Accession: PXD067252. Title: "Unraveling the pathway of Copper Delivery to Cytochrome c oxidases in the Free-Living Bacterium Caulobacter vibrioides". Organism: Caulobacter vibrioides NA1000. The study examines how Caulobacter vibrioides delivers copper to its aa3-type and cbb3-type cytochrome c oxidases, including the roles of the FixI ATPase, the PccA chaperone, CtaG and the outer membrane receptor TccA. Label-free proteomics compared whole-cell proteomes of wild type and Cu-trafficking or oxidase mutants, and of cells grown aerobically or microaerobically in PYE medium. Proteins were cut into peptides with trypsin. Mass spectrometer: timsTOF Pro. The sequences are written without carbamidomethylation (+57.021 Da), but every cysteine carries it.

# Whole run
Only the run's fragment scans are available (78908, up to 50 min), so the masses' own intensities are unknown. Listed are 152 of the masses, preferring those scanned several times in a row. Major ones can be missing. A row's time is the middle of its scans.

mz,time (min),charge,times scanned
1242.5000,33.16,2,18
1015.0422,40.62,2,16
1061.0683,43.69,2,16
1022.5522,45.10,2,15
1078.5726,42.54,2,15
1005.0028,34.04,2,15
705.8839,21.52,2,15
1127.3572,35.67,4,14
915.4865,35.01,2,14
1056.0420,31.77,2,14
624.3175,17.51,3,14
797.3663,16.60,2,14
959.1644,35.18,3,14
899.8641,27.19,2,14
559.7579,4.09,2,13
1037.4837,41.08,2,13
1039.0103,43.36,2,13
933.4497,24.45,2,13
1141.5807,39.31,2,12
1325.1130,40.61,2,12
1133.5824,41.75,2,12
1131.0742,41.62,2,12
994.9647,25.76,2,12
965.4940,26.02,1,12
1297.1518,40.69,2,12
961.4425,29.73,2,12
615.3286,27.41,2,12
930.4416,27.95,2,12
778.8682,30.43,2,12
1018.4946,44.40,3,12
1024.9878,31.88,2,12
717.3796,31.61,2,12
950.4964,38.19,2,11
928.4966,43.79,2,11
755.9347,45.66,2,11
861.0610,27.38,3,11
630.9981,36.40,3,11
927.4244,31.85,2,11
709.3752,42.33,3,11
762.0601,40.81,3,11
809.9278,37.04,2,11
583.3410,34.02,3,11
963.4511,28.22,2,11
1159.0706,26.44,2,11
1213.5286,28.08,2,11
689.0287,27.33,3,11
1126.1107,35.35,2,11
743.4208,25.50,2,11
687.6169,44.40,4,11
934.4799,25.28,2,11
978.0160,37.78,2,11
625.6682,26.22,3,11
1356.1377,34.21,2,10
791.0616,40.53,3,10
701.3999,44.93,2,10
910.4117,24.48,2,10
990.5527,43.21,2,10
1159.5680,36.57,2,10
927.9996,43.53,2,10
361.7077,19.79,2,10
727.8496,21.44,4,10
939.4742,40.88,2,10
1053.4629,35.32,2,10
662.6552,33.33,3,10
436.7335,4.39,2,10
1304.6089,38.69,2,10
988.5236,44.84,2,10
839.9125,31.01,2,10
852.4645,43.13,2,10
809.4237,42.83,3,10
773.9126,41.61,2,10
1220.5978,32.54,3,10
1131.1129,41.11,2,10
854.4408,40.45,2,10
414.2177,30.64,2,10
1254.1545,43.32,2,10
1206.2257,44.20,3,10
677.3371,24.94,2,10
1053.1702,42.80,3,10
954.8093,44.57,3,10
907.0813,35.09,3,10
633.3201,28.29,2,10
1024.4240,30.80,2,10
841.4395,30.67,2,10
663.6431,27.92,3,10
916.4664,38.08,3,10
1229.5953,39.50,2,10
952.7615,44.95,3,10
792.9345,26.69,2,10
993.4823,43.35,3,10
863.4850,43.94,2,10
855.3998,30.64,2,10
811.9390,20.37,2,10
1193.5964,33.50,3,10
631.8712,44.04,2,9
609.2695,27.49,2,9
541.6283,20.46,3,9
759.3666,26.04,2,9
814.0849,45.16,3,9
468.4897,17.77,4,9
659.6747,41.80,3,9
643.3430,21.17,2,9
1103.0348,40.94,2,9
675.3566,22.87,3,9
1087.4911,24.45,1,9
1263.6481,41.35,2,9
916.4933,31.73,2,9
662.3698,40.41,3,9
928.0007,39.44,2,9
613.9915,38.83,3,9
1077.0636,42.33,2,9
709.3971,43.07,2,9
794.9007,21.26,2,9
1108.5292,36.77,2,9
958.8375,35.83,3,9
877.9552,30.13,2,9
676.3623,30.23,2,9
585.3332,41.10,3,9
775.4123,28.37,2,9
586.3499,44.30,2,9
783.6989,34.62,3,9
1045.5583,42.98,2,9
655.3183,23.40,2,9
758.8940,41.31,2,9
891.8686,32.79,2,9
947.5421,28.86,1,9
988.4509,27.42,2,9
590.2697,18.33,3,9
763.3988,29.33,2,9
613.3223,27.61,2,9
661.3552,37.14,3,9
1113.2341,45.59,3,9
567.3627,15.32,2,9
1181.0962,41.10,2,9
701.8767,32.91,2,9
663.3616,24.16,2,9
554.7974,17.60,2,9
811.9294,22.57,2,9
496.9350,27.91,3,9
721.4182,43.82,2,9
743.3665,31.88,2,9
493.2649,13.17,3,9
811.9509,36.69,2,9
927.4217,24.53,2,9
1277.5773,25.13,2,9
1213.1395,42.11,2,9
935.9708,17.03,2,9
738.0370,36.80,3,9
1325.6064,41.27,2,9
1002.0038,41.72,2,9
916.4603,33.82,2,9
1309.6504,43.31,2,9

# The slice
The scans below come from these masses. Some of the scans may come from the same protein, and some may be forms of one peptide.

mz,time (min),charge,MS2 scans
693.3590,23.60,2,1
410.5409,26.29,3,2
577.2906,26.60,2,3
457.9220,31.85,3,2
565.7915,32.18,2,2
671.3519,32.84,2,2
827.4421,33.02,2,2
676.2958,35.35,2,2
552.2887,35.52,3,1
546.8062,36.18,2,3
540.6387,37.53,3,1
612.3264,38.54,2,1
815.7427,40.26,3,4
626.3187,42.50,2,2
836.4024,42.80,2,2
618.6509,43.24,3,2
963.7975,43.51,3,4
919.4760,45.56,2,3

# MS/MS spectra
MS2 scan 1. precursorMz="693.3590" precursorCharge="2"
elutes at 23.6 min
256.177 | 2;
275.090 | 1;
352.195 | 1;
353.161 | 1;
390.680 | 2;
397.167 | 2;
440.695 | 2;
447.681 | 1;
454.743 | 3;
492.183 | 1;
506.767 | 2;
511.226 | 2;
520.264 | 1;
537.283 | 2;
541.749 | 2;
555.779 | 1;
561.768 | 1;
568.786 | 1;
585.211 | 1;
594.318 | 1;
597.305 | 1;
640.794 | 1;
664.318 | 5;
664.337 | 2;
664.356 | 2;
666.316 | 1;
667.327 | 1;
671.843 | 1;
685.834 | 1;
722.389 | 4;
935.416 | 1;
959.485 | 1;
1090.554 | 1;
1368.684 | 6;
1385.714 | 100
Fragment matches: y5 (664.318), b2 (256.177), b6 (722.389), b7 2+ (454.743), b8 2+ (520.264), b9 2+ (555.779), b10-H2O 2+ (597.305), precursor (1385.714)
Best match: RVITHDWMATR (90%)

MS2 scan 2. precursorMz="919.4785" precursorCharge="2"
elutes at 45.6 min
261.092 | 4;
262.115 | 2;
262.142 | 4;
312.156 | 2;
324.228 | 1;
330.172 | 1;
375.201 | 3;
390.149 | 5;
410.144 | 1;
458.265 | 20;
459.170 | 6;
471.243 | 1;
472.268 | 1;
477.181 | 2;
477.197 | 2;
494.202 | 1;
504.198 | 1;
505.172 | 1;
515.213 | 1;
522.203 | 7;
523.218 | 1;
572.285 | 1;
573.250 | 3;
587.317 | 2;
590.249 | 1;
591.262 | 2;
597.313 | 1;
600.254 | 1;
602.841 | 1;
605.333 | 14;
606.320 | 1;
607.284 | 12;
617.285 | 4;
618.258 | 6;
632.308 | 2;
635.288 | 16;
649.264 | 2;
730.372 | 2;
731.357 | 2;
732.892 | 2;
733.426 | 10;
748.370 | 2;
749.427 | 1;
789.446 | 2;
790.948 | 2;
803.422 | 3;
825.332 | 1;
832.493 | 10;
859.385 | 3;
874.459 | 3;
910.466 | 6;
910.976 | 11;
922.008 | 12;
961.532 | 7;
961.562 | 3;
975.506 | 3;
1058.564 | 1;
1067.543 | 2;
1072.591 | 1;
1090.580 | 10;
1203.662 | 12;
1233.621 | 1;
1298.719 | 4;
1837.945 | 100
Fragment matches: y2 (262.142), y4 (458.265), y5 (605.333), y6 (733.426), y7 (832.493), y8 (961.532), y9 (1090.580), y10 (1203.662), y13 2+ (789.446), b2 (261.092), b4 (522.203), b5 (635.288), b6 (748.370), b10 (1233.621), y5-H2O (587.317), y8-H2O 2+ (472.268), b3-H2O (390.149), b4-H2O (504.198), b4-NH3 (505.172), b5-H2O (617.285), b5-NH3 (618.258), b6-H2O (730.372), precursor-H2O 2+ (910.466), precursor-NH3 2+ (910.976), precursor (1837.945), internal-PVD (312.156), internal-FNI (375.201), internal-LEEV (471.243)
Best match: EMFNILEEVKFPVDK (99%)

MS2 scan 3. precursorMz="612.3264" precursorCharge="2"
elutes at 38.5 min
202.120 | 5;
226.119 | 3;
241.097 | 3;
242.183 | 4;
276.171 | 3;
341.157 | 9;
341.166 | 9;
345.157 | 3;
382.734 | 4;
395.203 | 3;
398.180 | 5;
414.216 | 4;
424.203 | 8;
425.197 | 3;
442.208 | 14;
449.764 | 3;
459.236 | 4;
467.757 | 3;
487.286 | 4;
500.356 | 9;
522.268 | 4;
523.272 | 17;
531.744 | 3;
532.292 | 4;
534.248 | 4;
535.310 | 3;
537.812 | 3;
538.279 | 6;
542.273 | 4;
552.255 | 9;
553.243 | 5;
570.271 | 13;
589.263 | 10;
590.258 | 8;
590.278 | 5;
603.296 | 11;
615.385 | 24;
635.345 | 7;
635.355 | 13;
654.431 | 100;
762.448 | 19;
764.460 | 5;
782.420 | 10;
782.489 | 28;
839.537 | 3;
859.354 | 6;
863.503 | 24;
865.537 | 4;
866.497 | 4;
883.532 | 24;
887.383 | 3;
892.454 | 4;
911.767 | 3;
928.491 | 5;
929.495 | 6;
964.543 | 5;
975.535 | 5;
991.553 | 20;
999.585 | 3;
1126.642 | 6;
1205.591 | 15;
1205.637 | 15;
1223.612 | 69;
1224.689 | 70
Fragment matches: y4 (500.356), y5 (615.385), y6 (762.448), y7 (863.503), y8 (991.553), y8-H2O 2+ (487.286)
Best match: MTQTFDLIVR (90%)

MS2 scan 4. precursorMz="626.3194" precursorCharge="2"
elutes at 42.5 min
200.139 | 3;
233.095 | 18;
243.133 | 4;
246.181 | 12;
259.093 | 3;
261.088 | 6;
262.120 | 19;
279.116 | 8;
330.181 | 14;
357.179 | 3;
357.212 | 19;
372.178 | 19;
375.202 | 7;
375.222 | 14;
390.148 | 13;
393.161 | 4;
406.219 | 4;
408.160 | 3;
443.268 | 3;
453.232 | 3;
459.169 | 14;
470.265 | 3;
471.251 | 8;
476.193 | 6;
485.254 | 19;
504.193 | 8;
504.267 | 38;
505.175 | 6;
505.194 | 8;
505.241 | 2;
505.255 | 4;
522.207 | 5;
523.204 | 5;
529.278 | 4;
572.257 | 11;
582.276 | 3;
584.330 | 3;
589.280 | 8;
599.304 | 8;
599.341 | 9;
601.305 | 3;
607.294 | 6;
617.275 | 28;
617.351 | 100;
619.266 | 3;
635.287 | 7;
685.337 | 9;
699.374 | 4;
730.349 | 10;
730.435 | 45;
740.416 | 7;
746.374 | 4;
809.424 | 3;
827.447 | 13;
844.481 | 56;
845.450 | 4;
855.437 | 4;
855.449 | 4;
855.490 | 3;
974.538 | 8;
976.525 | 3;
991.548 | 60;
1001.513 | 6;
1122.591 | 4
Compared with scan 2, this peptide measures about 586.32 Da lighter. Shared peaks include scan 2's b2, b4 and b5. Shifted by that mass: scan 2's y7 to 246.181 (y2 here), y8 to 375.222 (y3 here), y9 to 504.267 (y4 here), y10 to 617.351 (y5 here).
Fragment matches: y2 (246.181), y3 (375.222), y4 (504.267), y5 (617.351), y6 (730.435), y7 (844.481), y8 (991.548), y9 (1122.591), b2 (261.088), b3 (408.160), b4 (522.207), b5 (635.287), y3-H2O (357.212), y5-H2O (599.341), y7-NH3 (827.447), b3-H2O (390.148), b4-H2O (504.193), b4-NH3 (505.175), b5-H2O (617.275), a2 (233.095), a5 (607.294), internal-LE (243.133), internal-EE (259.093), internal-FN (262.120), internal-MF (279.116), internal-LEE (372.178), internal-FNI (375.202), internal-MFN (393.161), internal-NILE (470.265)
Best match: EMFNILEEVK (99%)

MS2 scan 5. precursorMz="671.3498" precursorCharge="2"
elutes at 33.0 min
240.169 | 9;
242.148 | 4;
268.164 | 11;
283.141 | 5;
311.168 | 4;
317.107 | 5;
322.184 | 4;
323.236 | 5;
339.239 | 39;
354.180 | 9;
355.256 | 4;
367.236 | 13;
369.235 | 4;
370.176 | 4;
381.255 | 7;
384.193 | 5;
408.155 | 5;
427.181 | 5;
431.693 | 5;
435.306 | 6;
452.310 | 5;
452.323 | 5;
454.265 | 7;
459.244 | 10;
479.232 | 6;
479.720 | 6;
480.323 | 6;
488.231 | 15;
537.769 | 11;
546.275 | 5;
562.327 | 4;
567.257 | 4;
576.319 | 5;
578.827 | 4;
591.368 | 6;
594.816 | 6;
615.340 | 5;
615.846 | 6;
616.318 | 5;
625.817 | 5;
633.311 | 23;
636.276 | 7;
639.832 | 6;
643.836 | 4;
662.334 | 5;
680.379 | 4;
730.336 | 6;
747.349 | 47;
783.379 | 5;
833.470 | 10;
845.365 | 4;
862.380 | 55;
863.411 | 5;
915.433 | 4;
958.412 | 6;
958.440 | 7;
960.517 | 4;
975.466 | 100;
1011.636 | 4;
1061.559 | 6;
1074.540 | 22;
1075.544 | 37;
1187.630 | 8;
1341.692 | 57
Fragment matches: y2 (322.184), y3 (459.244), y4 (546.275), y5 (633.311), y6 (747.349), y7 (862.380), y7 2+ (431.693), y8 (975.466), y8 2+ (488.231), y9 (1074.540), y9 2+ (537.769), y10 (1187.630), b3 (268.164), b4 (367.236), b5 (480.323), y6-NH3 (730.336), y7-NH3 (845.365), y8-NH3 (958.440), y8-H2O 2+ (479.232), y8-NH3 2+ (479.720), a3 (240.169), a4 (339.239), a5 (452.323), precursor-H2O 2+ (662.334), precursor (1341.692), internal-DNS (317.107)
Best match: GPIVIDNSSHFR (99%)

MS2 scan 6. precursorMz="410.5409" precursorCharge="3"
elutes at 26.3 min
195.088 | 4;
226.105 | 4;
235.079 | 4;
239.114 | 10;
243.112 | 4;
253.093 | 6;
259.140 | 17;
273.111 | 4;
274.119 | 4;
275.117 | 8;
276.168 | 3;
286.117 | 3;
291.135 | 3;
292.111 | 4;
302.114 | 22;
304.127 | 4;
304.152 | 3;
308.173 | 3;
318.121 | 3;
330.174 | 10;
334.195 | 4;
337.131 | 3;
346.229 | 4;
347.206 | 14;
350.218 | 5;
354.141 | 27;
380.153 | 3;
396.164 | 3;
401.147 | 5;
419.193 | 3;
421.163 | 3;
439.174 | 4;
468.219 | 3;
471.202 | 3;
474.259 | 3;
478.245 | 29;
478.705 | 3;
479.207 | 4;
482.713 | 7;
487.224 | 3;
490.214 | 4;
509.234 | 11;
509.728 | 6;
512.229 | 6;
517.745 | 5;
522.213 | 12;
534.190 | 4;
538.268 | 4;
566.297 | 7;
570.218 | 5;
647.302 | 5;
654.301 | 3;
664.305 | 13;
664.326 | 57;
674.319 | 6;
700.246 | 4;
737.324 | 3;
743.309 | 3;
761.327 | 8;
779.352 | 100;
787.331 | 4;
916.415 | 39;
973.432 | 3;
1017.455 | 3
Fragment matches: y2 (276.168), y3 (347.206), y4 (478.245), y5 (664.326), y6 (779.352), y7 (916.415), y8 (1017.455), y8 2+ (509.234), b5 (566.297), y2-NH3 (259.140), y3-NH3 (330.174), y5-NH3 (647.302), internal-TH (239.114), internal-HD (253.093), internal-DW-CO (274.119), internal-DW (302.114), internal-THD (354.141), internal-HDW (439.174), internal-WMAT (490.214), internal-HDWM (570.218)
Best match: VITHDWMATR (99%)

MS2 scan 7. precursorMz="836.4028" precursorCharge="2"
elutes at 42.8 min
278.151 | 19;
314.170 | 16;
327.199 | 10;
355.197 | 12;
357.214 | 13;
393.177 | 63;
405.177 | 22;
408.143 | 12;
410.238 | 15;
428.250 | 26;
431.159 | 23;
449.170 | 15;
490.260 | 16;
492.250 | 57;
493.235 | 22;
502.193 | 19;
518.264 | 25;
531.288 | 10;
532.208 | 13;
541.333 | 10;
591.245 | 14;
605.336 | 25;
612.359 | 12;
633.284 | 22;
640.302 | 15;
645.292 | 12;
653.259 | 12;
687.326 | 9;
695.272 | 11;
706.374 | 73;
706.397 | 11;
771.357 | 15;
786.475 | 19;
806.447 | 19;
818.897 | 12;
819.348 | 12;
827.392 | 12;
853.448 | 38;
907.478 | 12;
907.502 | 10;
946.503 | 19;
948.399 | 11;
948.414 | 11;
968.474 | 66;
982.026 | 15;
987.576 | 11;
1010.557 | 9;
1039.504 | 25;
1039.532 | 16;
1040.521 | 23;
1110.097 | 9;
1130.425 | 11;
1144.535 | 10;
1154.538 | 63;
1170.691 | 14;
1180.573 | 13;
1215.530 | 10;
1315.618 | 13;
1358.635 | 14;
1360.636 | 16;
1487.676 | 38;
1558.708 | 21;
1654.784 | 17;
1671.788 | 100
Fragment matches: y2 (278.151), y3 (393.177), y4 (492.250), y5 (605.336), y6 (706.374), y7 (853.448), y8 (968.474), y9 (1039.504), y10 (1154.538), y12 (1358.635), y13 (1487.676), y14 (1558.708), b3 (314.170), b5 (518.264), b6 (633.284), b8 (819.348), b11 (1180.573), y14-NH3 2+ (771.357), b9-H2O (948.414), precursor-H2O 2+ (827.392), precursor (1671.788), internal-AEGF (405.177)
Best match: IAEGFDADFTIVDMK (99%)

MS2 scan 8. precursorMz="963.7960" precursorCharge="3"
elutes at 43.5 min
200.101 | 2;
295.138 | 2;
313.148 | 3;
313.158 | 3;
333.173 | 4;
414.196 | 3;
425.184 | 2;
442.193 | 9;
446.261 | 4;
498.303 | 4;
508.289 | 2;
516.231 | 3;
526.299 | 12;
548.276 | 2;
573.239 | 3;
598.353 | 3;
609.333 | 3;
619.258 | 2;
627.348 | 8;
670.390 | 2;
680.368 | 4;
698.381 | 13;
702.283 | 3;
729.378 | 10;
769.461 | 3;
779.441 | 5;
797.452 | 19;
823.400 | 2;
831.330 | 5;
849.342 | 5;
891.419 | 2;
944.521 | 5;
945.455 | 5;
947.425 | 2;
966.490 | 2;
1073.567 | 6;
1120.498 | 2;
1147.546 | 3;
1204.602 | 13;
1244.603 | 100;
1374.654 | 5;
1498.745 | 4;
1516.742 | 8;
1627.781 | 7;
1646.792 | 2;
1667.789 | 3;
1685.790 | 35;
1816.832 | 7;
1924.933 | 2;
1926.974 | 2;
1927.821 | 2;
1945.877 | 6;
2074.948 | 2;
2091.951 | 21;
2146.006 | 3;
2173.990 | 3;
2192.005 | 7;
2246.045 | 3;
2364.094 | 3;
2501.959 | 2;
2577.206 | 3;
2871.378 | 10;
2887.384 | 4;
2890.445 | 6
Fragment matches: y3 (333.173), y4 (446.261), y7 (729.378), y9 (945.455), y11 (1147.546), y12 (1244.603), y16 (1685.790), y17 (1816.832), y18 (1945.877), y20 (2192.005), y22 (2364.094), y25 (2577.206), b3 (200.101), b7 (526.299), b8 (627.348), b9 (698.381), b10 (797.452), b11 (944.521), b12 (1073.567), b13 (1204.602), b16 (1516.742), y8-NH3 2+ (414.196), y16-H2O (1667.789), y19-H2O (2074.948), y20-H2O (2173.990), b7-H2O (508.289), b8-H2O (609.333), b9-H2O (680.368), b10-H2O (779.441), b16-H2O (1498.745), b17-H2O (1627.781), a7 (498.303), a9 (670.390), a10 (769.461), internal-PNT-H2O (295.138), internal-PNT (313.148), internal-PNTE (442.193), internal-PTTTD (516.231)
Best match: GAALGGVTAVFEMPNTEPTTTDPDALADK (99%)

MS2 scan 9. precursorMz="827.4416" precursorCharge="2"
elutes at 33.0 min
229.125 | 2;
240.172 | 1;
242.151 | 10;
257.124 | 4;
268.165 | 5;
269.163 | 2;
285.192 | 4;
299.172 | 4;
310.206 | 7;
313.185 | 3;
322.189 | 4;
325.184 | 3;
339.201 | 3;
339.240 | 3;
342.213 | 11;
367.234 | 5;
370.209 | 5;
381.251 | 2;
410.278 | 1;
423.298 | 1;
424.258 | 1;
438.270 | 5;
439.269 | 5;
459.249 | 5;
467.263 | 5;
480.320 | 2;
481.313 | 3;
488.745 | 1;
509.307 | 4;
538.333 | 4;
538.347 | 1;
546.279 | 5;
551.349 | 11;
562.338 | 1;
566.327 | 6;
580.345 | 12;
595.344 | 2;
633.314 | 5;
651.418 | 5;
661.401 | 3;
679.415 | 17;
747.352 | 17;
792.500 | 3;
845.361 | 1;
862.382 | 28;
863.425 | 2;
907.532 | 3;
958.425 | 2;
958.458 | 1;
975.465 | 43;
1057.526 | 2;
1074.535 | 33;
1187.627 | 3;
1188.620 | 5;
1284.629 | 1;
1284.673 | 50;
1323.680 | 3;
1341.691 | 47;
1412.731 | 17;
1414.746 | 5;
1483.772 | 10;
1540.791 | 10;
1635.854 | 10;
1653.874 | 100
Compared with scan 5, the neutral mass is about 312.18 Da heavier. Shared peaks include scan 5's y3, y4, y5, y6, y7, y8, y9 and y10. Moved by the same mass: scan 5's b3 to 580.345 (b7 here), b4 to 679.415 (b8 here), b5 to 792.500 (b9 here).
Fragment matches: y2 (322.189), y3 (459.249), y4 (546.279), y5 (633.314), y6 (747.352), y7 (862.382), y8 (975.465), y9 (1074.535), y10 (1187.627), y11 (1284.673), y12 (1341.691), y13 (1412.731), y14 (1483.772), y15 (1540.791), b3 (242.151), b4 (313.185), b5 (370.209), b6 (467.263), b7 (580.345), b8 (679.415), b9 (792.500), b10 (907.532), y7-NH3 (845.361), y12-H2O (1323.680), b7-H2O (562.338), b8-H2O (661.401), a4 (285.192), a5 (342.213), a6 (439.269), a8 (651.418), precursor (1653.874), internal-GAAG (257.124), internal-GPI (268.165), internal-AGPI (339.201), internal-GPIV (367.234), internal-PIVI (423.298)
Best match: IGAAGPIVIDNSSHFR (99%)

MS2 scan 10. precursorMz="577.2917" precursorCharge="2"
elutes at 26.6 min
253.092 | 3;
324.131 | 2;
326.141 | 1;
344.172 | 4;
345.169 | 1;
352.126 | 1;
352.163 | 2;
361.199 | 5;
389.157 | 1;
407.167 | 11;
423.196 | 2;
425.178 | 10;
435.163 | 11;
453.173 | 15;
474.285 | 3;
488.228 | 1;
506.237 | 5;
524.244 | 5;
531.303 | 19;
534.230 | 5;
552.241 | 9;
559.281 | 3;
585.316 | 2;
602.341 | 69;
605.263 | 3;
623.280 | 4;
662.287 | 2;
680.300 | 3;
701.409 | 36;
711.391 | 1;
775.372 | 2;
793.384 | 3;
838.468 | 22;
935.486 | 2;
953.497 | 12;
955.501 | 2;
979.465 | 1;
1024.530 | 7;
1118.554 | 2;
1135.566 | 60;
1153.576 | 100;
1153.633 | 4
Fragment matches: y2 (361.199), y3 (474.285), y4 (531.303), y5 (602.341), y6 (701.409), y7 (838.468), y8 (953.497), y9 (1024.530), b4 (453.173), b5 (552.241), b6 (623.280), b7 (680.300), b8 (793.384), b9 (979.465), y2-NH3 (344.172), y5-NH3 (585.316), y8-H2O (935.486), b4-H2O (435.163), b5-H2O (534.230), b6-H2O (605.263), b7-H2O (662.287), b8-H2O (775.372), a4 (425.178), a5 (524.244), precursor (1153.576), internal-DH (253.092), internal-ADH (324.131), internal-DHV (352.163), internal-ADHV (423.196)
Best match: EADHVAGIWR (99%)

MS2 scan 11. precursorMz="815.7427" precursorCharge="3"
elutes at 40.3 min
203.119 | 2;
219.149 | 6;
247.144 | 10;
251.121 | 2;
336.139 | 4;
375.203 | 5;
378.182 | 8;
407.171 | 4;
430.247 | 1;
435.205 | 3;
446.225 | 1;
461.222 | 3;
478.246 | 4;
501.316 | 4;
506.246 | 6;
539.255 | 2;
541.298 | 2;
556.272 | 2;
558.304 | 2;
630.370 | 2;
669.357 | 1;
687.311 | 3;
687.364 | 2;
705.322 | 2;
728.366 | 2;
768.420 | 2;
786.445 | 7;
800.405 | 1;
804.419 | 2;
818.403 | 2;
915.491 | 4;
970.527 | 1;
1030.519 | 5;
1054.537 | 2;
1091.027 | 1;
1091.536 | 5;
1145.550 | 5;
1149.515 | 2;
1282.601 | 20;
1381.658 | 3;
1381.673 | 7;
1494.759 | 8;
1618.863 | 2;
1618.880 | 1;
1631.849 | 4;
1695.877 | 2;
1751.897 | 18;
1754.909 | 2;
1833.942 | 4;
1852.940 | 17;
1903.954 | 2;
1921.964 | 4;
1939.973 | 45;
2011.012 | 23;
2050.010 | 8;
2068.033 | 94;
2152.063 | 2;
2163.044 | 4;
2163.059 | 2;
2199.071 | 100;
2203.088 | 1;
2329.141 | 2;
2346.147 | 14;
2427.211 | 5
Fragment matches: y4 (501.316), y7 (786.445), y8 (915.491), y9 (1030.519), y10 (1145.550), y11 (1282.601), y12 (1381.673), y13 (1494.759), y14 2+ (804.419), y16 (1751.897), y17 (1852.940), y18 (1939.973), y19 (2011.012), y20 (2068.033), y21 (2199.071), y22 (2346.147), b2 (247.144), b3 (378.182), b4 (435.205), b5 (506.246), y18-H2O (1921.964), y20-H2O (2050.010), y21-H2O 2+ (1091.027), y21-NH3 2+ (1091.536), a2 (219.149), a5 (478.246), internal-FMG (336.139)
Best match: VFMGASTGSLLVHDDEGVENVLR (99%)

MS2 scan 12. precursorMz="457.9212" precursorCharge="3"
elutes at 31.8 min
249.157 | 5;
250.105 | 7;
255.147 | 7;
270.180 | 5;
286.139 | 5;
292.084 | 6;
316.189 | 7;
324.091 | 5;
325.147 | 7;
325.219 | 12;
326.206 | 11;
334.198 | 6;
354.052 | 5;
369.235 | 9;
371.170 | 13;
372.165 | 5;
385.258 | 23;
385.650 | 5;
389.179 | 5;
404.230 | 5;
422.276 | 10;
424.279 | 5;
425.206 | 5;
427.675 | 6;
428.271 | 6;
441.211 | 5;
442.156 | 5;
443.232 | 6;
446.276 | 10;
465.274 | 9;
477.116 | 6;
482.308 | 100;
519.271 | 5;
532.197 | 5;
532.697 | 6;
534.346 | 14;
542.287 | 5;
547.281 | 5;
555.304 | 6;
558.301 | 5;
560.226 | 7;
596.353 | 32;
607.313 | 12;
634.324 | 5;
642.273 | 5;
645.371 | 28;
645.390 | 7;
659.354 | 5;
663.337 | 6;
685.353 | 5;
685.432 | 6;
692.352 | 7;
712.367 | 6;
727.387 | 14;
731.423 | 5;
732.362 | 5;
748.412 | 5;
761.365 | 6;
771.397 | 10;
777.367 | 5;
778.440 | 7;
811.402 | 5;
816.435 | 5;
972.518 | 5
Fragment matches: y3 (385.258), y4 (482.308), y5 (596.353), y6 (727.387), b4 (446.276), b6 (645.371), b4-H2O (428.271), internal-KGFA (404.230)
Best match: LKGFAQMNPPIR (90%)

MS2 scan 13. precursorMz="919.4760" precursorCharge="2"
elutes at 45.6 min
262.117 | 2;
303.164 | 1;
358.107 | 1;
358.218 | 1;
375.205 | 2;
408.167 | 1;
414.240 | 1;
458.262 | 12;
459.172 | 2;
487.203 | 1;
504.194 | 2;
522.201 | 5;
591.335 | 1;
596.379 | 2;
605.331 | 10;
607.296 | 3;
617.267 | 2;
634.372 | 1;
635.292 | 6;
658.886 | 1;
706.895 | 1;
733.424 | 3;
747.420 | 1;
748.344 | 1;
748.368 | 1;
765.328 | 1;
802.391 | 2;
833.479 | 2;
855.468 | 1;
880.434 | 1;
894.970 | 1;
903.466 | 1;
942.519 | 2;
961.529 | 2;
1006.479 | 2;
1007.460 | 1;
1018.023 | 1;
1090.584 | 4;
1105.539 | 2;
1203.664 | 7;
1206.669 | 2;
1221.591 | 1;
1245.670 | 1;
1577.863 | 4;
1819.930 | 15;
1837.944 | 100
Same precursor as scan 2 and at about the same time. The peaks in common include scan 2's b5, b6, y4, y5, y6, y8, y9 and y10.
Fragment matches: y4 (458.262), y5 (605.331), y6 (733.424), y8 (961.529), y9 (1090.584), y10 (1203.664), y11 2+ (658.886), y13 (1577.863), b3 (408.167), b4 (522.201), b5 (635.292), b6 (748.368), b9 (1105.539), y12-H2O 2+ (706.895), b4-H2O (504.194), b5-H2O (617.267), a5 (607.296), precursor (1837.944), internal-FNI (375.205)
Best match: EMFNILEEVKFPVDK (99%)

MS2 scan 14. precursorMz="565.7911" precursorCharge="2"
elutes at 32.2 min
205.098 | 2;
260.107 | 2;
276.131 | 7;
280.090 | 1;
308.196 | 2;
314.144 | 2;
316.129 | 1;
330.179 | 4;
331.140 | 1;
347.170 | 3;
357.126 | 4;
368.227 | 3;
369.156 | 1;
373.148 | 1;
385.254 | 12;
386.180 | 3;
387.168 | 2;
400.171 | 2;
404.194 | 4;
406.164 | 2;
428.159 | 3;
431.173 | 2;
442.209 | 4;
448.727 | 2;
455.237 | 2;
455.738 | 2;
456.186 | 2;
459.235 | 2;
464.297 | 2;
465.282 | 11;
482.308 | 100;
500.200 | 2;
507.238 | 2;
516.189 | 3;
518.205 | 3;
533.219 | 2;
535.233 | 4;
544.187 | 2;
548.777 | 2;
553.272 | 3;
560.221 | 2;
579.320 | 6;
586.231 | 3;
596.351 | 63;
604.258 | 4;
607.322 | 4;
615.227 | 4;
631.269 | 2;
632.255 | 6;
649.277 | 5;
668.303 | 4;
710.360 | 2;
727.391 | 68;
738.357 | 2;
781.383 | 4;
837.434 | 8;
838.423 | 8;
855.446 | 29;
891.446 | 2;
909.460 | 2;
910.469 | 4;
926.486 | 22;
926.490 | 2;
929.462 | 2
Relative to scan 12, this peptide measures about 241.17 Da lighter. The peaks in common include that scan's y3, y4, y5 and y6. Shifted by that mass: that scan's b4 to 205.098 (b2 here), b6 to 404.194 (b4 here).
Fragment matches: y3 (385.254), y4 (482.308), y5 (596.351), y6 (727.391), y7 (855.446), y8 (926.486), b2 (205.098), b3 (276.131), b4 (404.194), b5 (535.233), b6 (649.277), y3-NH3 (368.227), y4-H2O (464.297), y4-NH3 (465.282), y5-NH3 (579.320), y6-NH3 (710.360), y7-NH3 (838.423), y8-NH3 (909.460), y8-NH3 2+ (455.237), b4-H2O (386.180), b4-NH3 (387.168), b5-NH3 (518.205), b6-H2O (631.269), b6-NH3 (632.255), a5 (507.238), internal-QM (260.107), internal-PPI (308.196), internal-FAQ (347.170), y8-NH3 2+ 13C (455.738)
Best match: GFAQMNPPIR (99%)

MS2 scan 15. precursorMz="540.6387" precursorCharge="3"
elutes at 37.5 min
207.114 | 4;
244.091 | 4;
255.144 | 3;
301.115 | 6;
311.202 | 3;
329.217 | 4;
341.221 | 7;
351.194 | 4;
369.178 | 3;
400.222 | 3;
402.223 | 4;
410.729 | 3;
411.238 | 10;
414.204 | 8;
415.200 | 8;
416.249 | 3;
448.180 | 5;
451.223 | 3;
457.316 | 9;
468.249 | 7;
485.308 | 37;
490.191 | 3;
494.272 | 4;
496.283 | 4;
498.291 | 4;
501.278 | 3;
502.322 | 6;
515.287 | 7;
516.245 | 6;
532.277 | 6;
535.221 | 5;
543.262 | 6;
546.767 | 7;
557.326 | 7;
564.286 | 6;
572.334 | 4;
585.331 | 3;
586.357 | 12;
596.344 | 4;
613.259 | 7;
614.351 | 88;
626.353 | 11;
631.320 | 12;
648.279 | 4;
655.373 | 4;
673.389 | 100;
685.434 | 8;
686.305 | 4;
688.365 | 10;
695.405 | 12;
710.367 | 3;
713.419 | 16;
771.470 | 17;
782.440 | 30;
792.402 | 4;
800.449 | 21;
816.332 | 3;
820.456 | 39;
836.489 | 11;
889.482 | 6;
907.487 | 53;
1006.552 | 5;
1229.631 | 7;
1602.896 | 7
Fragment matches: y4 (502.322), y6 (673.389), y7 (820.456), y7 2+ (410.729), y8 (907.487), y9 (1006.552), b3 (329.217), b5 (485.308), b6 (614.351), b7 (713.419), b8 (800.449), y6-H2O (655.373), y7-NH3 2+ (402.223), y8-H2O (889.482), b6-H2O (596.344), b7-H2O (695.405), b8-H2O (782.440), a5 (457.316), a6 (586.357), internal-NE (244.091), internal-GNE (301.115), internal-FGNE (448.180)
Best match: KSIGVEVSFGNEILK (99%)

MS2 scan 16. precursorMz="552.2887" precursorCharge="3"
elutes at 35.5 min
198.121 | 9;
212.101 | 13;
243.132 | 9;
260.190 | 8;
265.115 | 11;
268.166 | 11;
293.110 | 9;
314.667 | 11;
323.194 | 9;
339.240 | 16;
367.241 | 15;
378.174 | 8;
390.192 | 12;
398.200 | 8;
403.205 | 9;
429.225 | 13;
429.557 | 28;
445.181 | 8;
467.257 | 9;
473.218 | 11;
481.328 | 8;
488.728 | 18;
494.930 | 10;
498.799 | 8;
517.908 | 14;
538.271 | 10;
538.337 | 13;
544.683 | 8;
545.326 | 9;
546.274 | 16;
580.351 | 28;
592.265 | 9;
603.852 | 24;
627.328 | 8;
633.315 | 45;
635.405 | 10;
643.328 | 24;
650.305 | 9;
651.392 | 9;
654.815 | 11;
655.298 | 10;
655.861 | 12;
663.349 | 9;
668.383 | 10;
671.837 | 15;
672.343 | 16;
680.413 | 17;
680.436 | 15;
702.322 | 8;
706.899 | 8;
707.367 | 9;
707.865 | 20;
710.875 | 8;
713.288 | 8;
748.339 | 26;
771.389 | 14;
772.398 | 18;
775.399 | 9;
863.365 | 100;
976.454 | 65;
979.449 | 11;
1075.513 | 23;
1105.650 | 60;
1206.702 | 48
Compared with scan 9, the neutral mass is about 0.98 Da heavier. Shared peaks include that scan's b6, b7, y4 and y5. Shifted by that mass: scan 9's y6 to 748.339, y7 to 863.365, y8 to 976.454, y9 to 1075.513.
Fragment matches: y4 (546.274), y5 (633.315), y6 (748.339), y7 (863.365), y8 (976.454), y8 2+ (488.728), y9 (1075.513), y9 2+ (538.271), y11 2+ (643.328), y12 2+ (671.837), y13 2+ (707.367), y15 2+ (771.389), b6 (467.257), b7 (580.351), internal-GPI (268.166), y12 2+ 13C (672.343)
Best match: IGAAGPIVIDN(+0.98)SSHFR (99%)

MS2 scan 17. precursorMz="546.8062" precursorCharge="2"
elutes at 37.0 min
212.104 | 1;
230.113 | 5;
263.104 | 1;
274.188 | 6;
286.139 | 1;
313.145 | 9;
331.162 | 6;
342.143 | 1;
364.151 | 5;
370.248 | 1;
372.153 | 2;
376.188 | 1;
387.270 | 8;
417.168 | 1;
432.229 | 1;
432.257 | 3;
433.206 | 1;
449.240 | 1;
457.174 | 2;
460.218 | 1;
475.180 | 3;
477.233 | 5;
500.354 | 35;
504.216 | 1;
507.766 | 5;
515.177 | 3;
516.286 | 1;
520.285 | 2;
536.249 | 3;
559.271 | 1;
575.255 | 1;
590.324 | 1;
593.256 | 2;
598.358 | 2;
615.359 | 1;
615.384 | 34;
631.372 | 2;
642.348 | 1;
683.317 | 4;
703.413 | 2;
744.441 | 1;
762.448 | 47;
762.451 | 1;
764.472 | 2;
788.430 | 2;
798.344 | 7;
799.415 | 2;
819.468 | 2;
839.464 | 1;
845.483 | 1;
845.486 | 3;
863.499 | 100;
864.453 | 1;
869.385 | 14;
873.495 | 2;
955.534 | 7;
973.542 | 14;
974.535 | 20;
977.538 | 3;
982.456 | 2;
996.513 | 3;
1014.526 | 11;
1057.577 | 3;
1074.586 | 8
Compared with scan 3, the neutral mass is about 131.04 Da lighter. The peaks in common include scan 3's y4, y5, y6 and y7.
Fragment matches: y2 (274.188), y3 (387.270), y4 (500.354), y5 (615.384), y6 (762.451), y7 (863.499), y7 2+ (432.257), b2 (230.113), b3 (331.162), b5 (593.256), y3-NH3 (370.248), y5-NH3 (598.358), y6-H2O (744.441), y7-H2O (845.486), y8-H2O (973.542), y8-NH3 (974.535), b2-H2O (212.104), b4-H2O (460.218), internal-FD (263.104), internal-TFD (364.151), internal-FDL (376.188), internal-TFDL (477.233)
Best match: TQTFDLIVR (99%)

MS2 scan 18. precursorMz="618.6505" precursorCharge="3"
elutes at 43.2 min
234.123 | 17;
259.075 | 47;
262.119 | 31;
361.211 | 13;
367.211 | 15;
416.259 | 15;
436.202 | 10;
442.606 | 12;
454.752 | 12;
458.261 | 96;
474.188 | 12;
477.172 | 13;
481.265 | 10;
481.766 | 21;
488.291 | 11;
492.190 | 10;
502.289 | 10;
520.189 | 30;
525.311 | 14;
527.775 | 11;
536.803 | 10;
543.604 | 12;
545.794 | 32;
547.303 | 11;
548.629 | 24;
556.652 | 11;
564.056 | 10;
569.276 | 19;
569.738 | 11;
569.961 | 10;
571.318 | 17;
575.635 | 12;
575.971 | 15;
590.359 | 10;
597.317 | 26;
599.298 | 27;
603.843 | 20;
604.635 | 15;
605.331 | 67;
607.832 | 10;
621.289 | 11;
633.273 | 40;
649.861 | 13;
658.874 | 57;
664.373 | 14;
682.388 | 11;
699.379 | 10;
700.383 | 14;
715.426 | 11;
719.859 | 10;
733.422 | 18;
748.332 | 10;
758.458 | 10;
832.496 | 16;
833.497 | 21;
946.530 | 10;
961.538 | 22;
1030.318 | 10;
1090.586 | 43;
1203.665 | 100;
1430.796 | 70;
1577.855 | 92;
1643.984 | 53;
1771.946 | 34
Against scan 2, this peptide measures about 15.99 Da heavier. Recurring here: scan 2's y4, y5, y6, y7, y8, y9 and y10.
Fragment matches: y3 (361.211), y4 (458.261), y5 (605.331), y6 (733.422), y6 2+ (367.211), y7 (832.496), y8 (961.538), y8 2+ (481.265), y9 (1090.586), y9 2+ (545.794), y10 (1203.665), y11 2+ (658.874), y12 (1430.796), y13 (1577.855), y14 3+ (575.635), y6-H2O (715.426), y11-H2O 2+ (649.861), b2-H2O (259.075), b4-H2O (520.189), b5-H2O (633.273), precursor-CH4SO 3+ (597.317), internal-FN-CO (234.123), internal-FN (262.119), internal-FNIL (488.291), y14 3+ 13C (575.971)
Best match: EM(+15.99)FNILEEVKFPVDK (99%)

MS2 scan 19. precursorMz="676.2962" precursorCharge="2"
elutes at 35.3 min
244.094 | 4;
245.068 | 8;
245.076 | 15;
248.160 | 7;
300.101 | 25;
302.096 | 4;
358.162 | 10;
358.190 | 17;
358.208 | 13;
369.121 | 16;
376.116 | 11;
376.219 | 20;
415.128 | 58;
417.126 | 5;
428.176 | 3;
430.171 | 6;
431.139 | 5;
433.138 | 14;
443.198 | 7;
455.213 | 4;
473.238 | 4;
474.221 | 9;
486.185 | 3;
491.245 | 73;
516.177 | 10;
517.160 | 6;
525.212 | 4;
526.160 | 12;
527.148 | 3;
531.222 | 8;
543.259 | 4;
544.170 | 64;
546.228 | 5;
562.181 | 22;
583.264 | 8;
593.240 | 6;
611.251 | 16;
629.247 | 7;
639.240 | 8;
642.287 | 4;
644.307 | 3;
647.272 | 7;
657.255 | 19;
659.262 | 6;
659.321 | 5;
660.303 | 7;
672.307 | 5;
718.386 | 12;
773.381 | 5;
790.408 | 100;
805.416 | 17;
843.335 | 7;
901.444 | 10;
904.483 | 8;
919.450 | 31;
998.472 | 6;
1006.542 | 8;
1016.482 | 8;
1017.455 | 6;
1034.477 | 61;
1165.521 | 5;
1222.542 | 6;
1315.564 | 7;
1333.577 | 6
Fragment matches: y2 (248.160), y3 (376.219), y4 (491.245), y6 (790.408), y7 (919.450), y8 (1034.477), y9 (1165.521), y9 2+ (583.264), y10 (1222.542), b4 (433.138), b5 (562.181), y3-H2O (358.208), y4-H2O (473.238), y4-NH3 (474.221), y5-NH3 (660.303), y6-NH3 (773.381), y7-H2O (901.444), y8-NH3 (1017.455), b3-H2O (300.101), b4-H2O (415.128), b5-H2O (544.170), b6-H2O (657.255), b7-H2O (843.335), internal-DQ (244.094), internal-DE (245.076), internal-DEL (358.162), internal-MDE (376.116), internal-WDQ (430.171), internal-WDQT (531.222), internal-LWDQ (543.259)
Best match: EGMDELWDQTK (99%)

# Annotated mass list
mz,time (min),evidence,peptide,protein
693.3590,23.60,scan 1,RVITHDWMATR,Dihydroorotase (A0A0H3C5S1)
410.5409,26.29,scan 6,VITHDWMATR,Dihydroorotase (A0A0H3C5S1)
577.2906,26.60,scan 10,EADHVAGIWR,Dihydroorotase (A0A0H3C5S1)
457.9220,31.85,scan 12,LKGFAQMNPPIR,Dihydroorotase (A0A0H3C5S1)
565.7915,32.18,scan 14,GFAQMNPPIR,Dihydroorotase (A0A0H3C5S1)
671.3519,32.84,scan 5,GPIVIDNSSHFR,asd
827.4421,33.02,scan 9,IGAAGPIVIDNSSHFR,asd
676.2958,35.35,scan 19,EGMDELWDQTK,asd
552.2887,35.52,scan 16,IGAAGPIVIDN(+0.98)SSHFR,asd
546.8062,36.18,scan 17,TQTFDLIVR,Dihydroorotase (A0A0H3C5S1)
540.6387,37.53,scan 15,KSIGVEVSFGNEILK,asd
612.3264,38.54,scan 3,MTQTFDLIVR,Dihydroorotase (A0A0H3C5S1)
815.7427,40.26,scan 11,VFMGASTGSLLVHDDEGVENVLR,Dihydroorotase (A0A0H3C5S1)
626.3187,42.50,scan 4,EMFNILEEVK,asd
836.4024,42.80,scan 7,IAEGFDADFTIVDMK,Dihydroorotase (A0A0H3C5S1)
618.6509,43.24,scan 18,EM(+15.99)FNILEEVKFPVDK,asd
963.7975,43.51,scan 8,GAALGGVTAVFEMPNTEPTTTDPDALADK,Dihydroorotase (A0A0H3C5S1)
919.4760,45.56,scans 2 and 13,EMFNILEEVKFPVDK,asd

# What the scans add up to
- Scans 1, 3, 6, 7, 8, 10, 11, 12, 14 and 17: 10 peptides of Dihydroorotase (CCNA_00392, A0A0H3C5S1). These scans cover residues 1-10, 82-110, 150-172, 271-292, 369-383 and 386-396 of its 444 residues.
- Scans 2, 4, 5, 9, 13, 15, 16, 18 and 19: 6 peptides of Aspartate-semialdehyde dehydrogenase (asd, A0A0H3C356). These scans cover residues 17-31, 39-53, 84-99 and 164-174 of its 342 residues.